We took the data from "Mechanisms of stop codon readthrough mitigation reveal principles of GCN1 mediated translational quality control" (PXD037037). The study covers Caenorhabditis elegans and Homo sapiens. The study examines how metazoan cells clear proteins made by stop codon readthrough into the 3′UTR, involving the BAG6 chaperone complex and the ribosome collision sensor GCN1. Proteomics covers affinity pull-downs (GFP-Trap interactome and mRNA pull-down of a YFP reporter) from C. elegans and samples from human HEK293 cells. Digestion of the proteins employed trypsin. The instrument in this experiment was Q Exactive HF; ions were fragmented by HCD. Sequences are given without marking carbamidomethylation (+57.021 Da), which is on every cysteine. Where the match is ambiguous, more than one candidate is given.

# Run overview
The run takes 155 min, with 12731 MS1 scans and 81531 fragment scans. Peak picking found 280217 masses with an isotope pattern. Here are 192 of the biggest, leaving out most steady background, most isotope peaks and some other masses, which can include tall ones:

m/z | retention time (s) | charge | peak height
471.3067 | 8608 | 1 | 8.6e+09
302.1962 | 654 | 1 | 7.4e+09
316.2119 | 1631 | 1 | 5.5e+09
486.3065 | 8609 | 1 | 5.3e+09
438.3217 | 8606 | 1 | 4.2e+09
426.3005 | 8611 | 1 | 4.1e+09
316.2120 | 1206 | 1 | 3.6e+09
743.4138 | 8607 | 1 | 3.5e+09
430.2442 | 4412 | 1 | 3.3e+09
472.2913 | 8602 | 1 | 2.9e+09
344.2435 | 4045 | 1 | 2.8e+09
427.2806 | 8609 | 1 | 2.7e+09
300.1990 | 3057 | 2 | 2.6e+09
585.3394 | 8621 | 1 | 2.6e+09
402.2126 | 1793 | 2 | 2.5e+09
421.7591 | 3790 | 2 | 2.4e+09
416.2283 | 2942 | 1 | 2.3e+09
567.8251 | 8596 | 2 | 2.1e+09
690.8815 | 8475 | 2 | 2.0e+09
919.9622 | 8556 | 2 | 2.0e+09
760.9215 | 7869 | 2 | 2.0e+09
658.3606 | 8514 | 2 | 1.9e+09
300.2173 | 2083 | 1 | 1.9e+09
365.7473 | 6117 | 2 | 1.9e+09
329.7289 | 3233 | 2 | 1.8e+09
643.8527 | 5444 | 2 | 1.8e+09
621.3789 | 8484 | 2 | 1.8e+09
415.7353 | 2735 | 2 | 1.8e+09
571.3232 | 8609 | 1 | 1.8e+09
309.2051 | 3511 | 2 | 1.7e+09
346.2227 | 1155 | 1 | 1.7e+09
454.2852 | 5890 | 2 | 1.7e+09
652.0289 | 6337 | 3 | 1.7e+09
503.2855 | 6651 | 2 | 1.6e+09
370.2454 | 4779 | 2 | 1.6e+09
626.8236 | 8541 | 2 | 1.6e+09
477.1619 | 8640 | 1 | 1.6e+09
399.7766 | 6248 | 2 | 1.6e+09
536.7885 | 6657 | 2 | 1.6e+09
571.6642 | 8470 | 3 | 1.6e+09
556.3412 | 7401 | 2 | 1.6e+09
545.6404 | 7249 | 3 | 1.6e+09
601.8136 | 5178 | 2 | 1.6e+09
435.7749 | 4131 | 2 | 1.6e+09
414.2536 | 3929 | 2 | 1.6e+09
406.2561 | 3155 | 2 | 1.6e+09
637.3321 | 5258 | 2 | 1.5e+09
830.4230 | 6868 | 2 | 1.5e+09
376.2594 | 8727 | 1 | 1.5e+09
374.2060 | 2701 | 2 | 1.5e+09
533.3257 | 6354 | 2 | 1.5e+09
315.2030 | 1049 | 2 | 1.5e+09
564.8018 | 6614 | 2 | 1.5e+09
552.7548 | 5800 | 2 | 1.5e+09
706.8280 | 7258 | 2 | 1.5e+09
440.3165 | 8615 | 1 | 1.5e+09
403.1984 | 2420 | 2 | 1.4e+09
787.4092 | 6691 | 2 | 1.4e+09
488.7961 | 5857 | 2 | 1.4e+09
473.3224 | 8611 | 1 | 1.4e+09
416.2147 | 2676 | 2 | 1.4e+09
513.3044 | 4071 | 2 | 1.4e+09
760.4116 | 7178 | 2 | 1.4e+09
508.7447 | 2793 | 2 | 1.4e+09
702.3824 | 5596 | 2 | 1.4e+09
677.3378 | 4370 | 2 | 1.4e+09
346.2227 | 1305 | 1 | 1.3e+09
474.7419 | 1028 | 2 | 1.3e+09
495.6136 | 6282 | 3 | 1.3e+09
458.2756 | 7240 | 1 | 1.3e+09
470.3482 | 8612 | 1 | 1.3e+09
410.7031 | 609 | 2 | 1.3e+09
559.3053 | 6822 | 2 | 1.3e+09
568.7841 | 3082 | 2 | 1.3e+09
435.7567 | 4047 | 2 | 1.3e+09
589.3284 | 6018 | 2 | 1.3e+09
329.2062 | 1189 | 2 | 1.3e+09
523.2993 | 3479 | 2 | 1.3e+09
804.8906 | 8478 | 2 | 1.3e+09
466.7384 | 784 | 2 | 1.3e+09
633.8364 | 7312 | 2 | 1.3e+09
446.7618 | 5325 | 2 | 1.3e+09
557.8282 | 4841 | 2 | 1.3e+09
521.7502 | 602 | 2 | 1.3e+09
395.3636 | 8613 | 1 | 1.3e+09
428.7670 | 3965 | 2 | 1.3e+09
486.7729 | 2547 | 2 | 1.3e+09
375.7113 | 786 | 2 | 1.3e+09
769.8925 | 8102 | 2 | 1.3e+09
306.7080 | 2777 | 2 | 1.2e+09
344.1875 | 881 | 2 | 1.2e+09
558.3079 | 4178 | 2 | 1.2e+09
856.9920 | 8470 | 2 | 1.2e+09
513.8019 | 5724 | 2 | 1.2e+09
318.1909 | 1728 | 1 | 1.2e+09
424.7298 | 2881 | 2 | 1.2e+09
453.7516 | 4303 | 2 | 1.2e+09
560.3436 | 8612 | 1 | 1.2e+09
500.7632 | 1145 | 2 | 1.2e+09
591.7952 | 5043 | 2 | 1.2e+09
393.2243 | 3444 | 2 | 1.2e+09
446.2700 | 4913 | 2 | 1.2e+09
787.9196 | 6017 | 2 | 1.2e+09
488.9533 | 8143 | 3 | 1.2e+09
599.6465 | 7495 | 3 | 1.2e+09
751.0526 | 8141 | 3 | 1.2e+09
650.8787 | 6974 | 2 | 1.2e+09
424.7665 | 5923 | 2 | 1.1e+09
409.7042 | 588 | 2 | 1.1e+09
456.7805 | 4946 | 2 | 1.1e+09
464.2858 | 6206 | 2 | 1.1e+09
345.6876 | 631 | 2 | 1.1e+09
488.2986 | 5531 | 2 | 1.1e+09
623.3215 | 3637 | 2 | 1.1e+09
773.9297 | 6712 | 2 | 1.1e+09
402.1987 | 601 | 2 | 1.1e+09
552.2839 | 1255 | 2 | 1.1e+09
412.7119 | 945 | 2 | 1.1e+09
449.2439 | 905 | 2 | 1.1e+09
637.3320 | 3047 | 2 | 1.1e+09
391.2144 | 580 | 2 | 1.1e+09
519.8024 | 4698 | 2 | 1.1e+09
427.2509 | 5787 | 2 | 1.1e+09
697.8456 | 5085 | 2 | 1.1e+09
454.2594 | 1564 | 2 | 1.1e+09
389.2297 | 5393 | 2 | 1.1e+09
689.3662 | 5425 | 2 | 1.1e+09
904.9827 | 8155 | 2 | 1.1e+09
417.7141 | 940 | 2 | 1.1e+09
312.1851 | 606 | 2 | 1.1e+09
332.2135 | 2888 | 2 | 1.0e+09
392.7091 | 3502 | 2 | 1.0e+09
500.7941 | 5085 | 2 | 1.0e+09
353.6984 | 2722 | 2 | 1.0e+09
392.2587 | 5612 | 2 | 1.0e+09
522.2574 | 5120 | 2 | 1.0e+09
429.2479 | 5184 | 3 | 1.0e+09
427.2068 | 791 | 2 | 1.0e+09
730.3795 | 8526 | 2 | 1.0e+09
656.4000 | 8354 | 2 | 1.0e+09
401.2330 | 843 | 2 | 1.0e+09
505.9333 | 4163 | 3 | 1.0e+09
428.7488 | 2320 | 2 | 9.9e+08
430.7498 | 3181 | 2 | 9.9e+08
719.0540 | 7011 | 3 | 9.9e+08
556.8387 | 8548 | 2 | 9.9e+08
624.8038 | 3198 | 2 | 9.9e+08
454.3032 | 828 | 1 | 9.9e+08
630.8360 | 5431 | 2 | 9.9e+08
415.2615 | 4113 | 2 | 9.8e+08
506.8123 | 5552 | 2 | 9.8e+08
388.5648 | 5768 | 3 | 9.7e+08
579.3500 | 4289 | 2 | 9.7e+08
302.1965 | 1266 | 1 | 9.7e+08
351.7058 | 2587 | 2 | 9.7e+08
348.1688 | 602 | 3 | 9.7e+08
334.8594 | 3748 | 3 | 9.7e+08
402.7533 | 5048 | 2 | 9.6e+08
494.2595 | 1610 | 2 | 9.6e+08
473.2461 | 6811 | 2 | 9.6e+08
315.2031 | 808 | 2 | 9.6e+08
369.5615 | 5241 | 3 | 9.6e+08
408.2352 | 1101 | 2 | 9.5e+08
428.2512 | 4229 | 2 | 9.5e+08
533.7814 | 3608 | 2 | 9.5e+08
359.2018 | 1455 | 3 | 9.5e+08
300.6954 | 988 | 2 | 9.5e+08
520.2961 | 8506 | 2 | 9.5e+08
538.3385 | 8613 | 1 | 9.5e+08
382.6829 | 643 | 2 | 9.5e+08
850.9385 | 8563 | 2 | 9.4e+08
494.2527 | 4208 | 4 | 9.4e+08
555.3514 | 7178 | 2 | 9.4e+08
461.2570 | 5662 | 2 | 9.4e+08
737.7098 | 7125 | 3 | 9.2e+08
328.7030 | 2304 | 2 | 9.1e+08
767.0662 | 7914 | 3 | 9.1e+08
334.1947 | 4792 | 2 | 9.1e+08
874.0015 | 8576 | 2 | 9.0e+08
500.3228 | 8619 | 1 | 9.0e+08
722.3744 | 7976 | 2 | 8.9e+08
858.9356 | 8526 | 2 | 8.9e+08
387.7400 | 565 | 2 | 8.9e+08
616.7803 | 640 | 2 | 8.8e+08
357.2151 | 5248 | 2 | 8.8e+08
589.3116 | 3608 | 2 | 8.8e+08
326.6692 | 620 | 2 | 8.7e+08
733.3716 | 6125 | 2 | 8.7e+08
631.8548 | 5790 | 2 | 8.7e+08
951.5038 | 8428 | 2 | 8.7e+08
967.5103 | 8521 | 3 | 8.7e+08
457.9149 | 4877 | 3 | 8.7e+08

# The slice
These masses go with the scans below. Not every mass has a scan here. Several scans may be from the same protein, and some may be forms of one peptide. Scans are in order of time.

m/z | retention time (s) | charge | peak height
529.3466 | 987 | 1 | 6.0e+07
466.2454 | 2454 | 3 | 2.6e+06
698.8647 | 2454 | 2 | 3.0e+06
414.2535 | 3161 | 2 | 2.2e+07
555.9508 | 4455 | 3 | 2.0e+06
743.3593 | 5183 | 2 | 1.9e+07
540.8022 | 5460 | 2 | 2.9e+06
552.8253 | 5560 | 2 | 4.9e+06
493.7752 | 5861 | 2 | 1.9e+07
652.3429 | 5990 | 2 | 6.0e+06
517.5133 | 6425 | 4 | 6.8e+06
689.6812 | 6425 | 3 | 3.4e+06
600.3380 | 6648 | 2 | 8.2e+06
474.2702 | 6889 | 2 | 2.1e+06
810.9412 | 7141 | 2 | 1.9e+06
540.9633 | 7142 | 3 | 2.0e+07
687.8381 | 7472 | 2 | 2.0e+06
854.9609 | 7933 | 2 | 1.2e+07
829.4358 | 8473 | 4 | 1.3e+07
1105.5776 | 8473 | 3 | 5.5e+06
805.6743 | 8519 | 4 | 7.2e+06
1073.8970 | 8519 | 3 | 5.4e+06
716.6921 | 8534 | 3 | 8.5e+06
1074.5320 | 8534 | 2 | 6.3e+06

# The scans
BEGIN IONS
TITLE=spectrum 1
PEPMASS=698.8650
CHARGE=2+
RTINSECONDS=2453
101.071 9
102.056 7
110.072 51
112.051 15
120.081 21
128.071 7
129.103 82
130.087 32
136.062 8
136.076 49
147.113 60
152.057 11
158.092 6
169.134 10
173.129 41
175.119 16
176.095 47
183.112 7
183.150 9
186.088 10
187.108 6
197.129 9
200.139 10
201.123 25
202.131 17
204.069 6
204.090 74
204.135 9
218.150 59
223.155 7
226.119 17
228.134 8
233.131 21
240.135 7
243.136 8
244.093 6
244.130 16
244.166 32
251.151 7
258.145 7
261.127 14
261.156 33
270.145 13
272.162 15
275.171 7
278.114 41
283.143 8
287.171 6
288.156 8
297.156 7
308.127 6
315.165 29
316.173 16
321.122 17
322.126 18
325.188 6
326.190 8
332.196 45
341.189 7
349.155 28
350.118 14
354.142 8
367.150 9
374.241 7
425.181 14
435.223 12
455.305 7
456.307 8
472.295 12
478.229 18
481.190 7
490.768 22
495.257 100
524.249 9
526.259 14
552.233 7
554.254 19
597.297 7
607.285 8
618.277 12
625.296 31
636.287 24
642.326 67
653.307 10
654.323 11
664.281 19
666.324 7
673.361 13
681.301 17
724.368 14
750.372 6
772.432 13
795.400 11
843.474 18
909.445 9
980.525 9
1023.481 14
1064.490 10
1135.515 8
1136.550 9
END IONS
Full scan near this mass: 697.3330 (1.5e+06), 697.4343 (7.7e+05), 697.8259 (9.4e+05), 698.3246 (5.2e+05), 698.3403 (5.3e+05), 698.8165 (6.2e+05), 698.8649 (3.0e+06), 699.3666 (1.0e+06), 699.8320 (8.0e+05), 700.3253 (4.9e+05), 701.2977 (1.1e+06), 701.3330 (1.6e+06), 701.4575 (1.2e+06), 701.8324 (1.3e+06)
What it could be: {"SLSEHAVANNLNK": "99%"}
Source protein: Acetyl-CoA hydrolase (acer-1, Q18599)
Peak annotations: 102.056 imm. E | 110.072 imm. H | 129.103 y1-H2O | 130.087 y1-NH3 | 147.113 y1 | 173.129 a2 | 183.112 b2-H2O | 201.123 b2 | 244.130 y2-NH3 | 261.156 y2 | 270.145 b3-H2O | 288.156 b3 | 354.142 int SEH | 374.241 y3 | 425.181 int SEHA | 490.768 y9²⁺ | 526.259 a5 | 554.254 b5 | 597.297 a6 | 607.285 b6-H2O | 625.296 b6 | 673.361 y6 | 724.368 b7 | 772.432 y7 | 795.400 b8 | 843.474 y8 | 909.445 b9 | 980.525 y9 | 1023.481 b10

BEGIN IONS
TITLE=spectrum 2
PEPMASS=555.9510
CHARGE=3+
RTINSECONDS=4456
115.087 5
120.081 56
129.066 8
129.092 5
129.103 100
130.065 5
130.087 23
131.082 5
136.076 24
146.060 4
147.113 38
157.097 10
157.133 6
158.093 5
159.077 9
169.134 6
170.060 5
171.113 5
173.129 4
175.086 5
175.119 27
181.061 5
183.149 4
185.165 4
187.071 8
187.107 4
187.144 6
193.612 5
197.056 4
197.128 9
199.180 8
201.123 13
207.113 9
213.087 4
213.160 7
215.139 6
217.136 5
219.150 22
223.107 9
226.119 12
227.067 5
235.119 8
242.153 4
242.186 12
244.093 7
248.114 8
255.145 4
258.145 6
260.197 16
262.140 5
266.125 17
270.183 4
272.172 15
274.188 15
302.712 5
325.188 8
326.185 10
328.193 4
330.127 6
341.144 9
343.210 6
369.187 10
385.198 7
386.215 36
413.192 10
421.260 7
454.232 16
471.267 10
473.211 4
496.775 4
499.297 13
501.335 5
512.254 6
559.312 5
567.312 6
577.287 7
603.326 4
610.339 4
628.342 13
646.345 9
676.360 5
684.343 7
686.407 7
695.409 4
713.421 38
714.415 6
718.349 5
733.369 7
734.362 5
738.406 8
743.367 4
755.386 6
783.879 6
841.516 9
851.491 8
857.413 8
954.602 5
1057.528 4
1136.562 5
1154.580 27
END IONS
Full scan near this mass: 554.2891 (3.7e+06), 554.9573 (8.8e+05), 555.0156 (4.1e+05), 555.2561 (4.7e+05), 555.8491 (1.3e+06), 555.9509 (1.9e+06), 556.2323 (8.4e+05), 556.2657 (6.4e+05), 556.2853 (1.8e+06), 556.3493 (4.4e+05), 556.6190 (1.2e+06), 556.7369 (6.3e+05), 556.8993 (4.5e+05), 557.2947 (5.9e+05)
What it could be: {"VFGAHPTVNDELPNR": "98%"}
Source protein: Flavin-containing monooxygenase (fmo-1, G5EDP6)
Peak annotations: 120.081 imm. F | 158.093 y1-NH3 | 175.119 y1 | 193.612 y3²⁺ | 219.150 a2 | 266.125 int GAH | 325.188 int LPN | 369.187 y3-NH3 | 386.215 y3 | 413.192 int FGAH | 454.232 int ELPN | 499.297 y4 | 610.339 y5-H2O | 628.342 y5 | 743.367 y6 | 783.879 y14²⁺ | 857.413 y7 | 1057.528 y9 | 1136.562 y10-H2O | 1154.580 y10

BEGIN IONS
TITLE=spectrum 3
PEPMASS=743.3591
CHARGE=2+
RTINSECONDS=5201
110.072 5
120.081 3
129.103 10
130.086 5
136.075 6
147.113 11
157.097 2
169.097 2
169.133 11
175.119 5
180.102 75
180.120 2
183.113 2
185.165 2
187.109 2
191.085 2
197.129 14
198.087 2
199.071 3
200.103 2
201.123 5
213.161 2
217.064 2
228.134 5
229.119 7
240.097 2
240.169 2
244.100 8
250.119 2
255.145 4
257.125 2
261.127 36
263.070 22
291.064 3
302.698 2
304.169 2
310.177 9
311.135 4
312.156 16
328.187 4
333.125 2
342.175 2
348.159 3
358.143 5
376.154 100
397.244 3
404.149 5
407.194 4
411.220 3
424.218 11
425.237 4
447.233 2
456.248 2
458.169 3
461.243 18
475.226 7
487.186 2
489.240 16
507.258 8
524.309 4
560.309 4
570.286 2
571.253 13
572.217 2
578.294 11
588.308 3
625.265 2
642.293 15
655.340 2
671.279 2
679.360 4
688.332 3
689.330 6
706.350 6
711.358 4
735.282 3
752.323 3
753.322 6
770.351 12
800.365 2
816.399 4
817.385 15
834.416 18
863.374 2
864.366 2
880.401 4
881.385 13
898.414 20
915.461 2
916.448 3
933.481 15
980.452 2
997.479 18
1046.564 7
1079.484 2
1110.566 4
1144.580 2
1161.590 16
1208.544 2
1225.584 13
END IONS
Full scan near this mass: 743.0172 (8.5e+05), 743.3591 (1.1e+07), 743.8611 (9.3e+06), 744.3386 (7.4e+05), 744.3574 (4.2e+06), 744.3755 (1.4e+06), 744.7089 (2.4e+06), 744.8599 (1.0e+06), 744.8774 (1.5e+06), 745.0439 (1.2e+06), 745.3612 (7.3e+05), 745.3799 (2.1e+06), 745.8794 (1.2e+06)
What it could be: {"LM(ox)DLVQQAM(ox)NYK": "99%"}
Source protein: Small nuclear ribonucleoprotein associated homolog 13 (snu-13, Q21568)
Peak annotations: 129.103 y1-H2O | 130.086 y1-NH3 | 136.075 imm. Y | 147.113 y1 | 185.165 int LV-CO | 197.129 b2-CH4SO | 200.103 int QA | 201.123 int DL-CO | 213.161 int LV | 228.134 int VQ | 229.119 int DL | 257.125 int QQ | 261.127 b2 | 263.070 int M(ox)D | 310.177 y2 | 312.156 b3-CH4SO | 328.187 int DLV | 333.125 int AM(ox)N | 348.159 a3 | 358.143 b3-H2O | 376.154 b3 | 407.194 y3-NH3 | 424.218 y3 | 425.237 b4-CH4SO | 456.248 int DLVQ | 461.243 a4 | 475.226 int M(ox)DLV | 489.240 b4 | 507.258 y4-CH4SO | 524.309 b5-CH4SO | 560.309 a5 | 571.253 y4 | 578.294 y5-CH4SO | 588.308 b5 | 625.265 y5-NH3 | 642.293 y5 | 706.350 y6-CH4SO | 711.358 prec-CH4SO²⁺ | 753.322 y6-NH3 | 770.351 y6 | 834.416 y7-CH4SO | 881.385 y7-NH3 | 898.414 y7 | 915.461 b8 | 933.481 y8-CH4SO | 980.452 y8-NH3 | 997.479 y8 | 1046.564 y9-CH4SO | 1110.566 y9 | 1161.590 y10-CH4SO | 1225.584 y10

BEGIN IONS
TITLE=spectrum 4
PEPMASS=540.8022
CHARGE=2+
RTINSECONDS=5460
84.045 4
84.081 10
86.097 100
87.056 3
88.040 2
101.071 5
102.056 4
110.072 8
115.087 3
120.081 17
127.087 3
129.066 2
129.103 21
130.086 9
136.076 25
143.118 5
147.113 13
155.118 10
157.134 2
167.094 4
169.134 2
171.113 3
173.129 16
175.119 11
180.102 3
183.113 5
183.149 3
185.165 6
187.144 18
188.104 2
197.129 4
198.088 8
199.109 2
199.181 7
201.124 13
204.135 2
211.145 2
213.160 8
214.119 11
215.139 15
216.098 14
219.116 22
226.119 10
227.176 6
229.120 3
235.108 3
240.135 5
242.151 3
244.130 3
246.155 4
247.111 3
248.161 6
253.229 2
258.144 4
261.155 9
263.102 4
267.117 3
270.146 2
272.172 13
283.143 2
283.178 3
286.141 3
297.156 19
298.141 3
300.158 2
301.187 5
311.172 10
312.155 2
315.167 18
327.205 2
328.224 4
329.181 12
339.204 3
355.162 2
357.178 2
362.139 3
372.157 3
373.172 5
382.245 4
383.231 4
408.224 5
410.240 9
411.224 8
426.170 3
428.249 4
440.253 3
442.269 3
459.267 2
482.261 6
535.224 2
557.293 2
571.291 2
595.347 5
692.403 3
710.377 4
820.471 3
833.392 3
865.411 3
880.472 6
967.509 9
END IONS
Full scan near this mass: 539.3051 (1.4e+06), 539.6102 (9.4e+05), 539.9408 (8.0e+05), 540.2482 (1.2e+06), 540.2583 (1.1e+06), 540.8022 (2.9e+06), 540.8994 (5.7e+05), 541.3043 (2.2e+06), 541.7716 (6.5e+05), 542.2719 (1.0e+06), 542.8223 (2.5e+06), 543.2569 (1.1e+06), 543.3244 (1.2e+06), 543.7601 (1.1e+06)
What it could be: {"ISGLDIAYTK": "99%"}
Source protein: Putative endoplasmic reticulum metallopeptidase 1-A (B0495.7, Q09216)
Peak annotations: 84.081 imm. K-NH3 | 86.097 imm. L/I | 88.040 imm. D | 129.103 y1-H2O | 130.086 y1-NH3 | 136.076 imm. Y | 147.113 y1 | 173.129 a2 | 183.113 b2-H2O | 201.124 b2 | 240.135 b3-H2O | 248.161 y2 | 258.144 b3 | 286.141 int GLD | 300.158 int DIA | 373.172 int SGLD | 411.224 y3 | 482.261 y4 | 595.347 y5 | 710.377 y6 | 880.472 y8 | 967.509 y9

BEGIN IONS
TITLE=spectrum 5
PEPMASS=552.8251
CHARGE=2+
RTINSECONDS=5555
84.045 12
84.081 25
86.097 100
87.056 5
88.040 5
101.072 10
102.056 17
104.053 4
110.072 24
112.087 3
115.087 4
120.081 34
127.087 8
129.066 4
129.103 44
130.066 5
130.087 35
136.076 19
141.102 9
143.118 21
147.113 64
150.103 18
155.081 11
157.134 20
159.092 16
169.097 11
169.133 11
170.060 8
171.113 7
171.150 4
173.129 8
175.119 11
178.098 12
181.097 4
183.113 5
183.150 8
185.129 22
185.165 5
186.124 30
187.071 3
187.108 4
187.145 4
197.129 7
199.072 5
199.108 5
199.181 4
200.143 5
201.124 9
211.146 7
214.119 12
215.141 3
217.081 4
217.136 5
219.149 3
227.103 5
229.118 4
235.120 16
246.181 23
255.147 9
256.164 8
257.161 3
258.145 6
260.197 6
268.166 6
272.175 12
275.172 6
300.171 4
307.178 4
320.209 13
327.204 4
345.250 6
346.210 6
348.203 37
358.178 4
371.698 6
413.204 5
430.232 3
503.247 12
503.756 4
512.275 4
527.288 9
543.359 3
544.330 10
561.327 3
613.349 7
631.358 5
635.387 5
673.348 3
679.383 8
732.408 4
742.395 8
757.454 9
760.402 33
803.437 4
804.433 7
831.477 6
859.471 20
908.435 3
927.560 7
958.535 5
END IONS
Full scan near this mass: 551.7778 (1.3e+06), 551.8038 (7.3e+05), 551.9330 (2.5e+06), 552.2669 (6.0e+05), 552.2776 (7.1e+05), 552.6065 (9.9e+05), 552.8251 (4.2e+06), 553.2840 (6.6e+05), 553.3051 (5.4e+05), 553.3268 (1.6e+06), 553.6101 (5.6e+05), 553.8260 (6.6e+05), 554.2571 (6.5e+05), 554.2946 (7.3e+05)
What it could be: {"LAAAVFSVAQK": "99%"}
Source protein: Mitochondrial sorting homolog (mspn-1, P54815)
Peak annotations: 84.045 imm. Q-NH3 | 84.081 imm. K-NH3 | 86.097 imm. L/I | 101.072 imm. Q | 120.081 imm. F | 129.103 y1-H2O | 130.087 y1-NH3 | 147.113 y1 | 157.134 a2 | 185.129 b2 | 214.119 int AAA | 256.164 b3 | 257.161 y2-H2O | 258.145 y2-NH3 | 275.172 y2 | 327.204 b4 | 346.210 y3 | 679.383 y6 | 831.477 y8-H2O | 958.535 b10

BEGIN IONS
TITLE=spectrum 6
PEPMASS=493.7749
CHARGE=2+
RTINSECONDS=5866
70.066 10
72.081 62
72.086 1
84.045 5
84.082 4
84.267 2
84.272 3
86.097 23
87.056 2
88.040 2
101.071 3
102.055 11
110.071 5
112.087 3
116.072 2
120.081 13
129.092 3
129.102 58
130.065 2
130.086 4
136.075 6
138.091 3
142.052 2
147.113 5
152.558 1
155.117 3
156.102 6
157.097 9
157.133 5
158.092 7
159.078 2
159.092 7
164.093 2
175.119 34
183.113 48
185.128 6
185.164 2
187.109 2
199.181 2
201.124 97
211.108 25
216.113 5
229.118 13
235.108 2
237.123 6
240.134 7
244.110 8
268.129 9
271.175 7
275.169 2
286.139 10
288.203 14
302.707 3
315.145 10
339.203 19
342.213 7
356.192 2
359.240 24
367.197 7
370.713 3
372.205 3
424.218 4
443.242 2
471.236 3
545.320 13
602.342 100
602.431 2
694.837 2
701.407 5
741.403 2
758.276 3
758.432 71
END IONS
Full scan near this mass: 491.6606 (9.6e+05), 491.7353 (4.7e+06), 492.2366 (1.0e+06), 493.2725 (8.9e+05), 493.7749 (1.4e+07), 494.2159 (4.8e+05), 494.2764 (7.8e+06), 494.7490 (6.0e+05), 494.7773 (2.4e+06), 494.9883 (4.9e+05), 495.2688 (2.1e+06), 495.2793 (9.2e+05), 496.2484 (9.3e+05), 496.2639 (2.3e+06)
What it could be: {"EVGVGWAIR": "99%"}
Source protein: Fatty acid-binding protein homolog 9 (lbp-9, Q965W1)
Peak annotations: 72.081 imm. V | 84.045 imm. E-H2O | 86.097 imm. L/I | 102.055 a1 | 112.087 imm. R-NH3 | 129.102 int VG-CO | 157.097 int VG | 157.133 int AI-CO | 158.092 y1-NH3 | 159.092 imm. W | 175.119 y1 | 185.128 int AI | 201.124 a2 | 211.108 b2-H2O | 216.113 int GW-CO | 229.118 b2 | 244.110 int GW | 268.129 b3-H2O | 271.175 y2-NH3 | 286.139 b3 | 288.203 y2 | 315.145 int GWA | 342.213 y3-NH3 | 359.240 y3 | 367.197 b4-H2O | 424.218 b5-H2O | 545.320 y4 | 602.342 y5 | 701.407 y6 | 741.403 y7-NH3 | 758.432 y7

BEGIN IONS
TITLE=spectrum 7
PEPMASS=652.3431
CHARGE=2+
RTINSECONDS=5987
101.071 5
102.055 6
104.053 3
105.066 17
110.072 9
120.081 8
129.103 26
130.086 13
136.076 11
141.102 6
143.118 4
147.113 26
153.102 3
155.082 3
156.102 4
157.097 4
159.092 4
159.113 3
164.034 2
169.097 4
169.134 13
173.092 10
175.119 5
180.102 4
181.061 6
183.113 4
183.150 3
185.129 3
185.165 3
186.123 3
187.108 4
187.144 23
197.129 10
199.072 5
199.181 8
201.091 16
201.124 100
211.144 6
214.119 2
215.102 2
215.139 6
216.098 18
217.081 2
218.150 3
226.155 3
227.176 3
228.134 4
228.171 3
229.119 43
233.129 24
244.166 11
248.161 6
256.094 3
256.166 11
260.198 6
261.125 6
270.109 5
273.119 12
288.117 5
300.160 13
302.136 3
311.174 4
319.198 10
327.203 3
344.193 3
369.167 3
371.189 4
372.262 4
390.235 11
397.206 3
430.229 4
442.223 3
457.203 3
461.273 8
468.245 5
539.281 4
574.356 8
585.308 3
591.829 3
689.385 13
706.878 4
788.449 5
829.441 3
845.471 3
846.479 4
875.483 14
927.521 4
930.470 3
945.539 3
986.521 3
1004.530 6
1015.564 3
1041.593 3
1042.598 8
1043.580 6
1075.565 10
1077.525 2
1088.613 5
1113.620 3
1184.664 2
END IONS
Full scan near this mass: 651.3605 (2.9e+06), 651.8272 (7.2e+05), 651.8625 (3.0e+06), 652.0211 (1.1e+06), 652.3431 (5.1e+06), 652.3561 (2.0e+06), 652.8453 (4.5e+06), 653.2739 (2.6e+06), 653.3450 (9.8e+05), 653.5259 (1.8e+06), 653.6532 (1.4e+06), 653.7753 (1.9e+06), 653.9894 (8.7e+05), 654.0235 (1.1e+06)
What it could be: {"DIAESVDLAAATK": "99%"}
Source protein: WD repeat-containing protein 46 (wdr-46, Q19873)
Peak annotations: 102.055 imm. E | 129.103 y1-H2O | 130.086 y1-NH3 | 147.113 y1 | 201.124 a2 | 214.119 int AAA | 229.119 b2 | 248.161 y2 | 256.166 int LAA | 270.109 int AES-H2O | 288.117 int AES | 300.160 b3 | 302.136 int SVD | 319.198 y3 | 327.203 int LAAA | 390.235 y4 | 461.273 y5 | 574.356 y6 | 689.385 y7 | 788.449 y8 | 875.483 y9 | 986.521 y10-H2O | 1004.530 y10 | 1075.565 y11

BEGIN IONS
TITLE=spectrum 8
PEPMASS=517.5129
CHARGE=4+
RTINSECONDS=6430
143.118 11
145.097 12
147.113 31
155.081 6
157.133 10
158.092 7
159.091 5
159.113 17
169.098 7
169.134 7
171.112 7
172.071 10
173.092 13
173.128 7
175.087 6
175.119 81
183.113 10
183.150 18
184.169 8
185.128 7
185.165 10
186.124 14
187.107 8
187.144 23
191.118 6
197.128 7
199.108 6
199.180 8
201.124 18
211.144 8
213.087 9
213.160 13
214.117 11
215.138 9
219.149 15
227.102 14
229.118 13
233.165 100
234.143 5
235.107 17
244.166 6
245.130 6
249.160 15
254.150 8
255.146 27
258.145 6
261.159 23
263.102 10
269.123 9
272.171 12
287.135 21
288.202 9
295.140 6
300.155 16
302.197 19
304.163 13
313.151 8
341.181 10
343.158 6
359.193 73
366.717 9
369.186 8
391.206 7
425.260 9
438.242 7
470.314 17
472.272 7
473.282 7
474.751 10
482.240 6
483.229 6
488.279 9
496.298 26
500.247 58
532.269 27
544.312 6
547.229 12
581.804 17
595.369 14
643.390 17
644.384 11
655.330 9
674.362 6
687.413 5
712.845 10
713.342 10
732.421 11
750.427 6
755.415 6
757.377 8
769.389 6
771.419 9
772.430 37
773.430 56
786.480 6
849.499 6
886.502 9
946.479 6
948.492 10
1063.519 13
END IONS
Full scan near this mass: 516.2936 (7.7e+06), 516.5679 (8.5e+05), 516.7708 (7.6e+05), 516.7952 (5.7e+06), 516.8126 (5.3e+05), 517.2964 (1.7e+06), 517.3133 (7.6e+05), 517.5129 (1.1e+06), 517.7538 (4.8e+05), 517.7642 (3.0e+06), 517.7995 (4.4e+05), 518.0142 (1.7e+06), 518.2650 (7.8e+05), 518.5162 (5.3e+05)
What it could be: {"GNSVTAIDFVDSEHVAHIR": "99%"}
Source protein: Transmembrane protein 53 (CELE_T10B11.6, Q9TZH8)
Peak annotations: 158.092 y1-NH3 | 172.071 b2 | 175.119 y1 | 288.202 y2 | 366.717 y6²⁺ | 425.260 y3 | 474.751 y8²⁺ | 496.298 y4 | 532.269 y9²⁺ | 581.804 y10²⁺ | 595.369 y5 | 655.330 y11²⁺ | 712.845 y12²⁺ | 713.342 y12²⁺ 13C | 732.421 y6 | 769.389 y13²⁺ | 948.492 y8 | 1063.519 y9

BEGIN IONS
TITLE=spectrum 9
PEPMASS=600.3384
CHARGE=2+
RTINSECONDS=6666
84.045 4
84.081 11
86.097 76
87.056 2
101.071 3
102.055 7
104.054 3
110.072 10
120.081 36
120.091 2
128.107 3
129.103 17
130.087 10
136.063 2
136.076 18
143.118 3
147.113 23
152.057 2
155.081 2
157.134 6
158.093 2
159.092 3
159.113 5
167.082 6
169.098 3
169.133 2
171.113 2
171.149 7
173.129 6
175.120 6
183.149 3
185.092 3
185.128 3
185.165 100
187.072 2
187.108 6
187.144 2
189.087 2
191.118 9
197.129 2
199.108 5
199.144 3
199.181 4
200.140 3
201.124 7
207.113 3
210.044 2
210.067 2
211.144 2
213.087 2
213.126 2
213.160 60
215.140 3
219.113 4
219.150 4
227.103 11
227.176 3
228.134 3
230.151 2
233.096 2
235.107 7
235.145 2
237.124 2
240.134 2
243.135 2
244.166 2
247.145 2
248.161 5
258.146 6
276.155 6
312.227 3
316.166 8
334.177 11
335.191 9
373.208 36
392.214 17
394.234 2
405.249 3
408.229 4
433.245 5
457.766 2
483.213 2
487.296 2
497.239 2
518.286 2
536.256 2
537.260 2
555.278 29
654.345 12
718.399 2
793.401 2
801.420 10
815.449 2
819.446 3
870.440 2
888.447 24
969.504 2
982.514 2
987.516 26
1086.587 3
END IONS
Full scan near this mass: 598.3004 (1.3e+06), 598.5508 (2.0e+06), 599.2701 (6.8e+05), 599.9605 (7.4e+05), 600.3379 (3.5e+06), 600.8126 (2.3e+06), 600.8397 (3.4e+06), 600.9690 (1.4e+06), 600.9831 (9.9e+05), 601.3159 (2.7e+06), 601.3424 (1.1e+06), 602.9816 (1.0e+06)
What it could be: {"LVVSFVYGSTK": "99%"}
Source protein: Acetyl-CoA hydrolase (acer-1, Q18599)
Peak annotations: 84.081 imm. K-NH3 | 86.097 imm. L/I | 120.081 imm. F | 129.103 y1-H2O | 130.087 y1-NH3 | 136.076 imm. Y | 147.113 y1 | 159.113 int VS-CO | 169.098 int VS-H2O | 171.149 int VV-CO | 185.165 a2 | 187.108 int VS | 189.087 int ST | 199.144 int VV | 207.113 int SF-CO | 213.160 b2 | 219.150 int FV-CO | 230.151 y2-H2O | 235.107 int SF | 247.145 int FV | 248.161 y2 | 312.227 b3 | 316.166 int VSF-H2O | 334.177 int VSF | 335.191 y3 | 392.214 y4 | 433.245 int VVSF | 497.239 int SFVY | 555.278 y5 | 654.345 y6 | 801.420 y7 | 870.440 y8-H2O | 888.447 y8 | 969.504 y9-H2O | 987.516 y9 | 1086.587 y10

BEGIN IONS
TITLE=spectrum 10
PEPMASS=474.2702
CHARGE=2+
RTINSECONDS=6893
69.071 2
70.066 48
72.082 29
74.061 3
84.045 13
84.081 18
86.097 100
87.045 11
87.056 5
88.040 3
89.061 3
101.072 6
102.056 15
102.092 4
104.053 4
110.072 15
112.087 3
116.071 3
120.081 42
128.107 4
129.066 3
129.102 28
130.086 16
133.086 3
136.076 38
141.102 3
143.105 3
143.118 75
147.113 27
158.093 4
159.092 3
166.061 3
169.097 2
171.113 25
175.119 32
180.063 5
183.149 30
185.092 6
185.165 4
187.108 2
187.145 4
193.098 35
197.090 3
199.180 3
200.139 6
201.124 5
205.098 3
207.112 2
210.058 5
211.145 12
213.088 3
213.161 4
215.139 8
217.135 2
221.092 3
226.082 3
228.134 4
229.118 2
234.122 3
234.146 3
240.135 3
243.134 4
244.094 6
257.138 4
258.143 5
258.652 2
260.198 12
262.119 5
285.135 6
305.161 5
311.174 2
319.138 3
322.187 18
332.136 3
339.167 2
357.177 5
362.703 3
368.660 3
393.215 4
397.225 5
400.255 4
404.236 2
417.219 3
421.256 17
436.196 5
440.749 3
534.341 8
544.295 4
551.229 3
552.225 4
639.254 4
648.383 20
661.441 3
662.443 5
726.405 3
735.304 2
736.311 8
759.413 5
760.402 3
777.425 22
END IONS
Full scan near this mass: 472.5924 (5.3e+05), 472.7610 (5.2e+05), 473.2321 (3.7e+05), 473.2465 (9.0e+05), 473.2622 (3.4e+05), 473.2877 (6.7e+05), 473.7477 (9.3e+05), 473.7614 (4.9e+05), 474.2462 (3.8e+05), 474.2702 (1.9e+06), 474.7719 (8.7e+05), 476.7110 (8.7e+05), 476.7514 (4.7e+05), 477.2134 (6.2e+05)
What it could be: {"GLENLVFR": "99%"}
Source protein: DUF1248 domain-containing protein (CELE_ZK1248.5, Q23414)
Peak annotations: 72.082 imm. V | 84.045 imm. E-H2O | 86.097 imm. L/I | 87.056 imm. N | 102.056 imm. E | 112.087 imm. R-NH3 | 120.081 imm. F | 143.118 a2 | 158.093 y1-NH3 | 171.113 b2 | 175.119 y1 | 185.165 int LV-CO | 200.139 int NL-CO | 213.161 int LV | 215.139 int LE-CO | 226.082 int EN-H2O | 228.134 int NL | 243.134 int LE | 244.094 int EN | 305.161 y2-NH3 | 322.187 y2 | 339.167 int LEN-H2O | 357.177 int LEN | 421.256 y3 | 534.341 y4 | 648.383 y5 | 759.413 y6-H2O | 760.402 y6-NH3 | 777.425 y6

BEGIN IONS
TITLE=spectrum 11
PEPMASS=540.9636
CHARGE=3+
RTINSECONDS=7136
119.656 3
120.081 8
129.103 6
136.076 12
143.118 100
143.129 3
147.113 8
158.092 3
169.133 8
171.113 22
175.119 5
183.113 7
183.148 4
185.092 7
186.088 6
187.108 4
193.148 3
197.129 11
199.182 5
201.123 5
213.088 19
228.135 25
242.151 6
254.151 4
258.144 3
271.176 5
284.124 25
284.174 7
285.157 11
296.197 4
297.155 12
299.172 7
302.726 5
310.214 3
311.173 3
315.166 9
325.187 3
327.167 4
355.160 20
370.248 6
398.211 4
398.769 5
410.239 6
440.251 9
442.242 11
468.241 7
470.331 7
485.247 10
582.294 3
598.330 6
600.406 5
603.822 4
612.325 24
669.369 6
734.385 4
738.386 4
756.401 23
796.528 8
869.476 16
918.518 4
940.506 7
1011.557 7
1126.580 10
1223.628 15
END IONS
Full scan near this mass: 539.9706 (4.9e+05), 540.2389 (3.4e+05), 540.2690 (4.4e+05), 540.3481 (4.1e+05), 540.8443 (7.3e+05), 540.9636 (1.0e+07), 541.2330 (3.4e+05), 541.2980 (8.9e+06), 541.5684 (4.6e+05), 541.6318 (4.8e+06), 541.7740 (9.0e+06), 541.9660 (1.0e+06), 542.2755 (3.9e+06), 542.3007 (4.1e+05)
What it could be: {"GIGAVPDAALSALSNHK": "99%"}
Source protein: Acetyl-CoA hydrolase (acer-1, Q18599)
Peak annotations: 129.103 y1-H2O | 143.118 a2 | 147.113 y1 | 169.133 int VP-CO | 171.113 b2 | 183.113 int LS-H2O | 185.092 int PD-CO | 197.129 int VP | 201.123 int LS | 213.088 int PD | 228.135 b3 | 242.151 int IGA | 271.176 a4 | 284.124 int PDA | 284.174 y2 | 297.155 int LSN-H2O | 299.172 b4 | 315.166 int LSN | 325.187 int GAVP | 355.160 int PDAA | 398.211 y3 | 485.247 y4 | 598.330 y5 | 612.325 y12²⁺ | 669.369 y6 | 734.385 b9-H2O | 738.386 y7-H2O | 756.401 y7 | 869.476 y8 | 1011.557 y10 | 1126.580 y11 | 1223.628 y12

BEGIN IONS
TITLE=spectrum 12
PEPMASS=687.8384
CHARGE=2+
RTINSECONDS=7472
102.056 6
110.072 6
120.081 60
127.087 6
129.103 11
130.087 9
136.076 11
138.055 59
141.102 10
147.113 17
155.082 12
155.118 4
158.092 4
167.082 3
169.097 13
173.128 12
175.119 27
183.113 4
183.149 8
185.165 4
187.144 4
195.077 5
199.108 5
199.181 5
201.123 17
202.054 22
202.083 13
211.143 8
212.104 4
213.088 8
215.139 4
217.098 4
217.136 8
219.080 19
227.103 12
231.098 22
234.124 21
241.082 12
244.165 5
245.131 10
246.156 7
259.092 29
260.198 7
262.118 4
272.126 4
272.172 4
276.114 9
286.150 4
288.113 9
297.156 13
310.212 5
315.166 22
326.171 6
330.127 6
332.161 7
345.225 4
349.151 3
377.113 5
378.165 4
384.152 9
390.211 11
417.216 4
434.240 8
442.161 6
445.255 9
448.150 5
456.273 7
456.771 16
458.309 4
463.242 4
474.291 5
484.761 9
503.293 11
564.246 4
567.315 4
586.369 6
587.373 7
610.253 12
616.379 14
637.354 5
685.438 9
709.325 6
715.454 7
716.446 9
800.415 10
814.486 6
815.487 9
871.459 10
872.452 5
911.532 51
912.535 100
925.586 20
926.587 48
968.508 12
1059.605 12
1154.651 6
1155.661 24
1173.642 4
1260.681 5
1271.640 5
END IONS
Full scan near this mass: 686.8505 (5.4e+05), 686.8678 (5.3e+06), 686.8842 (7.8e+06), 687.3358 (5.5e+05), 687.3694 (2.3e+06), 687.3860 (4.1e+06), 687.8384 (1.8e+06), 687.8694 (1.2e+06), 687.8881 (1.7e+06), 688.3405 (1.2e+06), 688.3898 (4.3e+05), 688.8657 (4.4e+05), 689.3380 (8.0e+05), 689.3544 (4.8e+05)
What it could be: {"EEFPAYYDVIK picked at isotope +1": "98%"}
Source protein: Bromo domain-containing protein (pbrm-1, G5EEY5)
Peak annotations: 102.056 a1 | 120.081 imm. F | 129.103 y1-H2O | 130.087 y1-NH3 | 136.076 imm. Y | 147.113 y1 | 231.098 a2 | 241.082 b2-H2O | 259.092 b2 | 260.198 y2 | 332.161 int PAY | 378.165 a3 | 442.161 int YYD | 474.291 y4 | 484.761 y8²⁺ | 610.253 int PAYYD | 637.354 y5 | 800.415 y6 | 871.459 y7 | 968.508 y8

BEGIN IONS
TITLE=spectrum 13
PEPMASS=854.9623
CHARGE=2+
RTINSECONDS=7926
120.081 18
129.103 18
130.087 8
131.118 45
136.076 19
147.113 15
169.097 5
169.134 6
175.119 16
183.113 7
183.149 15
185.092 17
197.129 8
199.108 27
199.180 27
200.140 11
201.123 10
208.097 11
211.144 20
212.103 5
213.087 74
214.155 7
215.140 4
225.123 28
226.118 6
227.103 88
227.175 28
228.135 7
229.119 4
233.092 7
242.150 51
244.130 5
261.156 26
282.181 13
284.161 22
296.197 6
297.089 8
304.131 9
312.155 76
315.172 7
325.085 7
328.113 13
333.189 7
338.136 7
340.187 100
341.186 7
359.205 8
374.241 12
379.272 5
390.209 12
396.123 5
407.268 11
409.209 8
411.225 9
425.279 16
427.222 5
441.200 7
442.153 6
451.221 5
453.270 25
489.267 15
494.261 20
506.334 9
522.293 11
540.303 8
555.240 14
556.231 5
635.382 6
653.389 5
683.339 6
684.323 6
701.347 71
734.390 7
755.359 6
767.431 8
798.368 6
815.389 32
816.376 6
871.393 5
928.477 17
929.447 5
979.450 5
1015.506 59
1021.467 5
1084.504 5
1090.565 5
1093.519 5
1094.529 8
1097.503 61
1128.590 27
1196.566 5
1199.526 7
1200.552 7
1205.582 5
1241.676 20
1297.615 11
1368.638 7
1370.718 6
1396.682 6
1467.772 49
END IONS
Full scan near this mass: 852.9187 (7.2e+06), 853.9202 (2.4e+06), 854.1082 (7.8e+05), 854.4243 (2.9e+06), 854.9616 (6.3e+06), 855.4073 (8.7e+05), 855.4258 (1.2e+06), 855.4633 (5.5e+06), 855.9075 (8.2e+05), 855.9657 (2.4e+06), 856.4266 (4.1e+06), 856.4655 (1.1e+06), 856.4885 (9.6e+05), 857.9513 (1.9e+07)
What it could be: {"IQPELISLNPDDINK": "99%"}
Source protein: WD repeat-containing protein 46 (wdr-46, Q19873)
Peak annotations: 129.103 y1-H2O | 130.087 y1-NH3 | 147.113 y1 | 214.155 a2 | 225.123 b2-NH3 | 242.150 b2 | 244.130 y2-NH3 | 261.156 y2 | 328.113 int PDD | 340.187 int PEL | 374.241 y3 | 441.200 int PDDI | 451.221 b4-NH3 | 453.270 int PELI | 489.267 y4 | 540.303 int PELIS | 555.240 int PDDIN | 653.389 int PELISL | 683.339 y6-H2O | 684.323 y6-NH3 | 701.347 y6 | 734.390 y13²⁺ | 798.368 y7-NH3 | 815.389 y7 | 928.477 y8 | 1015.506 y9 | 1128.590 y10 | 1241.676 y11 | 1370.718 y12 | 1467.772 y13

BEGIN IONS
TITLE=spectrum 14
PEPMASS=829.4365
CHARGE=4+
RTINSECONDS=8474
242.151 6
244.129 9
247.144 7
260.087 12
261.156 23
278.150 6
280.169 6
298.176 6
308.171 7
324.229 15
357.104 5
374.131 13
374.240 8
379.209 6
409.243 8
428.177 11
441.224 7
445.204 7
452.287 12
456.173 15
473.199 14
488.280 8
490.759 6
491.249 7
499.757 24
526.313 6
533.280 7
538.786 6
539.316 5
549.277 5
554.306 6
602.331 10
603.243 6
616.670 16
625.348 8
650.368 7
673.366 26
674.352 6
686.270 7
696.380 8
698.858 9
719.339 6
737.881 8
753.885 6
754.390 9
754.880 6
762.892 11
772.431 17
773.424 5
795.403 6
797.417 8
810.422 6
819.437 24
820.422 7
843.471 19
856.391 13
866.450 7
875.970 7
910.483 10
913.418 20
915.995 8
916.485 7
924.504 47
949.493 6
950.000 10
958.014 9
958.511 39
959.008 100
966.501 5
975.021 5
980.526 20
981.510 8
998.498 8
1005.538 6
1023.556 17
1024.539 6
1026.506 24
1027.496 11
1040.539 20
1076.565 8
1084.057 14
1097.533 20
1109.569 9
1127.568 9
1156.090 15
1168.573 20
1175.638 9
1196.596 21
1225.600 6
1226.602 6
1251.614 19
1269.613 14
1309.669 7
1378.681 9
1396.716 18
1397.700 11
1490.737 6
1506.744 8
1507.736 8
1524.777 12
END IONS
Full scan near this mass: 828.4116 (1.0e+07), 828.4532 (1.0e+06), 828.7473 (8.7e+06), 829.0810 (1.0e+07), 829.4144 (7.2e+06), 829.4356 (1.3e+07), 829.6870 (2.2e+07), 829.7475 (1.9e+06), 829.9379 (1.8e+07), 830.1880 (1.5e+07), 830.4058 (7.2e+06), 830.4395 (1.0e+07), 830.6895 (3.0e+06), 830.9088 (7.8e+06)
Compared with scan 1, this peptide measures about 1918.00 Da heavier. Shared peaks include scan 1's y2, y3, y6, y7, y8, y9 and y9²⁺.
What it could be: {"SGDNVFVHGIAATPTPLLQSLSEHAVANNLNK": "99%"}
Source protein: Acetyl-CoA hydrolase (acer-1, Q18599)
Peak annotations: 242.151 int LQ | 244.129 y2-NH3 | 247.144 int VF | 260.087 b3 | 261.156 y2 | 308.171 int HGI | 324.229 int PLL | 357.104 b4-NH3 | 374.131 b4 | 374.240 y3 | 379.209 int HGIA | 409.243 int PTPL | 441.224 int FVHG | 445.204 a5 | 452.287 int PLLQ | 456.173 b5-NH3 | 473.199 b5 | 488.280 y4 | 490.759 y9²⁺ | 539.316 int PLLQS | 549.277 b11²⁺ | 602.331 y5 | 603.243 b6-NH3 | 616.670 y17³⁺ | 673.366 y6 | 698.858 y13²⁺ | 719.339 b7 | 753.885 y14-H2O²⁺ | 754.390 y14-NH3²⁺ | 762.892 y14²⁺ | 772.431 y7 | 810.422 y15-H2O²⁺ | 819.437 y15²⁺ | 843.471 y8 | 856.391 b8 | 875.970 y16²⁺ | 913.418 b9 | 915.995 y17-NH3²⁺ | 924.504 y17²⁺ | 966.501 y18-NH3²⁺ | 975.021 y18²⁺ | 980.526 y9 | 1023.556 y19²⁺ | 1026.506 b10 | 1076.565 y31³⁺ | 1097.533 b11 | 1109.569 y10 | 1168.573 b12 | 1196.596 y11 | 1251.614 b13-H2O | 1269.613 b13 | 1309.669 y12 | 1378.681 y13-H2O | 1396.716 y13 | 1506.744 y14-H2O | 1507.736 y14-NH3 | 1524.777 y14

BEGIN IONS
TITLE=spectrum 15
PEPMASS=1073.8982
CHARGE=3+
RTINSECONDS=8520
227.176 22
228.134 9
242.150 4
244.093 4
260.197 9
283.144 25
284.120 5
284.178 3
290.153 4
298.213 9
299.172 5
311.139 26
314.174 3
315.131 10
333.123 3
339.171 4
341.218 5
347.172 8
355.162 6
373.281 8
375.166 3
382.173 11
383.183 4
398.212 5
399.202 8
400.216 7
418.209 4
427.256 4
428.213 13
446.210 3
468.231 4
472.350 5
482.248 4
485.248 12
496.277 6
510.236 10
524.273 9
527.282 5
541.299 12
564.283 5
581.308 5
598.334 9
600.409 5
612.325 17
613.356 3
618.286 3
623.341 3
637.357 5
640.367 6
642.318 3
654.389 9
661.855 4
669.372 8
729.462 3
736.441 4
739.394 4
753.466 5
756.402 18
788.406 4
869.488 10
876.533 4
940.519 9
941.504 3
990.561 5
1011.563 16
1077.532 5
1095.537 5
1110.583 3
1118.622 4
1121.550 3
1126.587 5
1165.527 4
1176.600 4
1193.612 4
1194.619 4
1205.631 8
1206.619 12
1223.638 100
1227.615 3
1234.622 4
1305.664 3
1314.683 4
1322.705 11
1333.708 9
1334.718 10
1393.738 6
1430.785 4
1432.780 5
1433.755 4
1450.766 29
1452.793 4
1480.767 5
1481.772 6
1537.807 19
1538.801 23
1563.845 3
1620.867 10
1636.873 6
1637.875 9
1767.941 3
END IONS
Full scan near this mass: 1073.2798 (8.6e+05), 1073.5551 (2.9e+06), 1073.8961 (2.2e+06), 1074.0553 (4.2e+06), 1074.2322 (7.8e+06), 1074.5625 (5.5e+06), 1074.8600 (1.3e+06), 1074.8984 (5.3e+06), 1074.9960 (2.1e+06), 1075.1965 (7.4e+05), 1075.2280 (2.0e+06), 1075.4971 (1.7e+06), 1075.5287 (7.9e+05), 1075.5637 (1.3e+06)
Relative to scan 11, the neutral mass is about 1598.80 Da heavier. Recurring here: that scan's y5, y6, y7, y8, y10, y11, y12 and y12²⁺.
What it could be: {"IIAENLVDNGATLQM(ox)GIGAVPDAALSALSNHK": "99%"}
Source protein: Acetyl-CoA hydrolase (acer-1, Q18599)
Peak annotations: 227.176 b2 | 228.134 int NL | 242.150 int LQ | 244.093 int EN | 298.213 b3 | 299.172 int GIGA | 314.174 int IAE | 315.131 int AEN | 333.123 int QM(ox)G | 341.218 int IGAV | 355.162 int PDAA | 398.212 y3 | 427.256 b4 | 428.213 int IAEN | 446.210 int LQM(ox)G | 485.248 y4 | 524.273 b5-NH3 | 541.299 b5 | 581.308 y5-NH3 | 598.334 y5 | 612.325 y12²⁺ | 637.357 b6-NH3 | 654.389 b6 | 661.855 y13²⁺ | 669.372 y6 | 756.402 y7 | 869.488 y8 | 940.519 y9 | 1011.563 y10 | 1110.583 b11 | 1126.587 y11 | 1176.600 y24²⁺ | 1193.612 b12-H2O | 1194.619 b12-NH3 | 1205.631 y12-H2O | 1206.619 y12-NH3 | 1223.638 y12 | 1305.664 y13-NH3 | 1322.705 y13 | 1393.738 y14 | 1432.780 y15-H2O | 1433.755 y15-NH3 | 1450.766 y15 | 1452.793 b14 | 1563.845 y16 | 1620.867 y17 | 1767.941 y18

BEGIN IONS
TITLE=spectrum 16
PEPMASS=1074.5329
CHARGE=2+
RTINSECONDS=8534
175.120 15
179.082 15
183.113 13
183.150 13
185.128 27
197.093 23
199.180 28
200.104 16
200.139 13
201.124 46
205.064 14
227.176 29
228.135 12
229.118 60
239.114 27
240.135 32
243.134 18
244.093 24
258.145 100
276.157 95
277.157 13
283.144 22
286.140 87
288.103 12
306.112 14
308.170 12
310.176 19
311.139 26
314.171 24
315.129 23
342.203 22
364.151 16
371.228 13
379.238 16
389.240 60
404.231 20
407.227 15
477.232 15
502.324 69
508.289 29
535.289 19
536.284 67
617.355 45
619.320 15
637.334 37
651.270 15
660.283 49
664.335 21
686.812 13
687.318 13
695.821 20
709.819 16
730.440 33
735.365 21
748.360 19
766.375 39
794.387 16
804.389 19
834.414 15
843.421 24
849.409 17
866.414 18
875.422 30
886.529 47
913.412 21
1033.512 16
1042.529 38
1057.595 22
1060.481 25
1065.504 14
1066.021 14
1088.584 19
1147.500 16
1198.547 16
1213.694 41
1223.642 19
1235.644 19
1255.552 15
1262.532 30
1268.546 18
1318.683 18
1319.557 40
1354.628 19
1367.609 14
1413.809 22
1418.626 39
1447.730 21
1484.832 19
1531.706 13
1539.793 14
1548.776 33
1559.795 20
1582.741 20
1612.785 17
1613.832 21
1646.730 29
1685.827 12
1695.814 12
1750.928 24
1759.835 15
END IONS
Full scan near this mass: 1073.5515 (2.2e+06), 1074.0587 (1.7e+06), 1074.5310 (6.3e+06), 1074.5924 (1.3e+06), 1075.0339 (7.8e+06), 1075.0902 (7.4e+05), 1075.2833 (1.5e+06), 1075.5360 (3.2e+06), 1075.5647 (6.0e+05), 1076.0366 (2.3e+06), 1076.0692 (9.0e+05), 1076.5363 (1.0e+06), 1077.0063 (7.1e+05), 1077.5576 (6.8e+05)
What it could be: {"DLGIHTEM(ox)FSDGVLDLIEK": "99%"}
Source protein: Acetyl-CoA hydrolase (acer-1, Q18599)
Peak annotations: 199.180 int LI-CO | 201.124 a2 | 227.176 int LI | 229.118 b2 | 239.114 int HT | 243.134 int IE | 258.145 a3 | 276.157 y2 | 286.140 b3 | 308.170 int GIH | 342.203 int LDL | 371.228 y3-H2O | 389.240 y3 | 502.324 y4 | 508.289 a5 | 536.284 b5 | 617.355 y5 | 619.320 b6-H2O | 637.334 b6 | 651.270 b12-H2O²⁺ | 660.283 b12²⁺ | 709.819 b13²⁺ | 730.440 y6 | 748.360 b7-H2O | 766.375 b7 | 843.421 y15-CH4SO²⁺ | 849.409 b8-CH4SO | 866.414 y15-H2O²⁺ | 875.422 y15²⁺ | 886.529 y8 | 913.412 b8 | 1042.529 prec-CH4SO²⁺ | 1060.481 b9 | 1066.021 prec-NH3²⁺ | 1088.584 y10 | 1147.500 b10 | 1198.547 b11-CH4SO | 1235.644 y11 | 1255.552 b12-CH4SO | 1262.532 b11 | 1318.683 y12-CH4SO | 1319.557 b12 | 1354.628 b13-CH4SO | 1418.626 b13 | 1447.730 y13-CH4SO | 1531.706 b14 | 1548.776 y14-CH4SO | 1582.741 b15-CH4SO | 1612.785 y14 | 1646.730 b15 | 1695.814 b16-CH4SO | 1759.835 b16

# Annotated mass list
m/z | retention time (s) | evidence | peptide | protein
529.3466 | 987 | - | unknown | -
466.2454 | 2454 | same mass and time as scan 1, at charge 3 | SLSEHAVANNLNK | acer-1
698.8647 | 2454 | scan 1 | SLSEHAVANNLNK | acer-1
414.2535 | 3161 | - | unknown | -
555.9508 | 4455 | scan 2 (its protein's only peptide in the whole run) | VFGAHPTVNDELPNR | fmo-1 (rests on one peptide)
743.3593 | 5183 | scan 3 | LM(ox)DLVQQAM(ox)NYK | snu-13
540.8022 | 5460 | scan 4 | ISGLDIAYTK | B0495.7
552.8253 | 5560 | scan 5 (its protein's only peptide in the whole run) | LAAAVFSVAQK | mspn-1 (rests on one peptide)
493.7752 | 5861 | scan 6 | EVGVGWAIR | lbp-9
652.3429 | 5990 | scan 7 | DIAESVDLAAATK | wdr-46
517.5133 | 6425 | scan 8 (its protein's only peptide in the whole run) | GNSVTAIDFVDSEHVAHIR | Transmembrane protein 53 (Q9TZH8) (rests on one peptide)
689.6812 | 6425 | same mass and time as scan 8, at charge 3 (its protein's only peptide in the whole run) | GNSVTAIDFVDSEHVAHIR | Transmembrane protein 53 (Q9TZH8) (rests on one peptide)
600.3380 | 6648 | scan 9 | LVVSFVYGSTK | acer-1
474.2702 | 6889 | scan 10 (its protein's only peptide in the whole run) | GLENLVFR | DUF1248 domain-containing protein (Q23414) (rests on one peptide)
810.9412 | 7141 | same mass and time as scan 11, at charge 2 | GIGAVPDAALSALSNHK | acer-1
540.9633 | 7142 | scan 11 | GIGAVPDAALSALSNHK | acer-1
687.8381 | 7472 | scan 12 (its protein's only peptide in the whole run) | EEFPAYYDVIK picked at isotope +1 | pbrm-1 (rests on one peptide)
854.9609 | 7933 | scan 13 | IQPELISLNPDDINK | wdr-46
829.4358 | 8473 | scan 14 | SGDNVFVHGIAATPTPLLQSLSEHAVANNLNK | acer-1
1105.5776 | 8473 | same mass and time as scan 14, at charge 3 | SGDNVFVHGIAATPTPLLQSLSEHAVANNLNK | acer-1
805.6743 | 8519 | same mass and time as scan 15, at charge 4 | IIAENLVDNGATLQM(ox)GIGAVPDAALSALSNHK | acer-1
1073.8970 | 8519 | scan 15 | IIAENLVDNGATLQM(ox)GIGAVPDAALSALSNHK | acer-1
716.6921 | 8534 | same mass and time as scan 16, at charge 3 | DLGIHTEM(ox)FSDGVLDLIEK | acer-1
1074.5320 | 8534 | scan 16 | DLGIHTEM(ox)FSDGVLDLIEK | acer-1

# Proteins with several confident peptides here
- Scans 1, 9, 11, 14, 15 and 16: 6 peptides of Acetyl-CoA hydrolase (acer-1, Q18599). These scans cover residues 52-83, 234-284 and 299-309 of its 471 residues.
- Scans 7 and 13: 2 peptides of WD repeat-containing protein 46 (wdr-46, Q19873). These scans cover residues 148-160 and 478-492 of its 580 residues.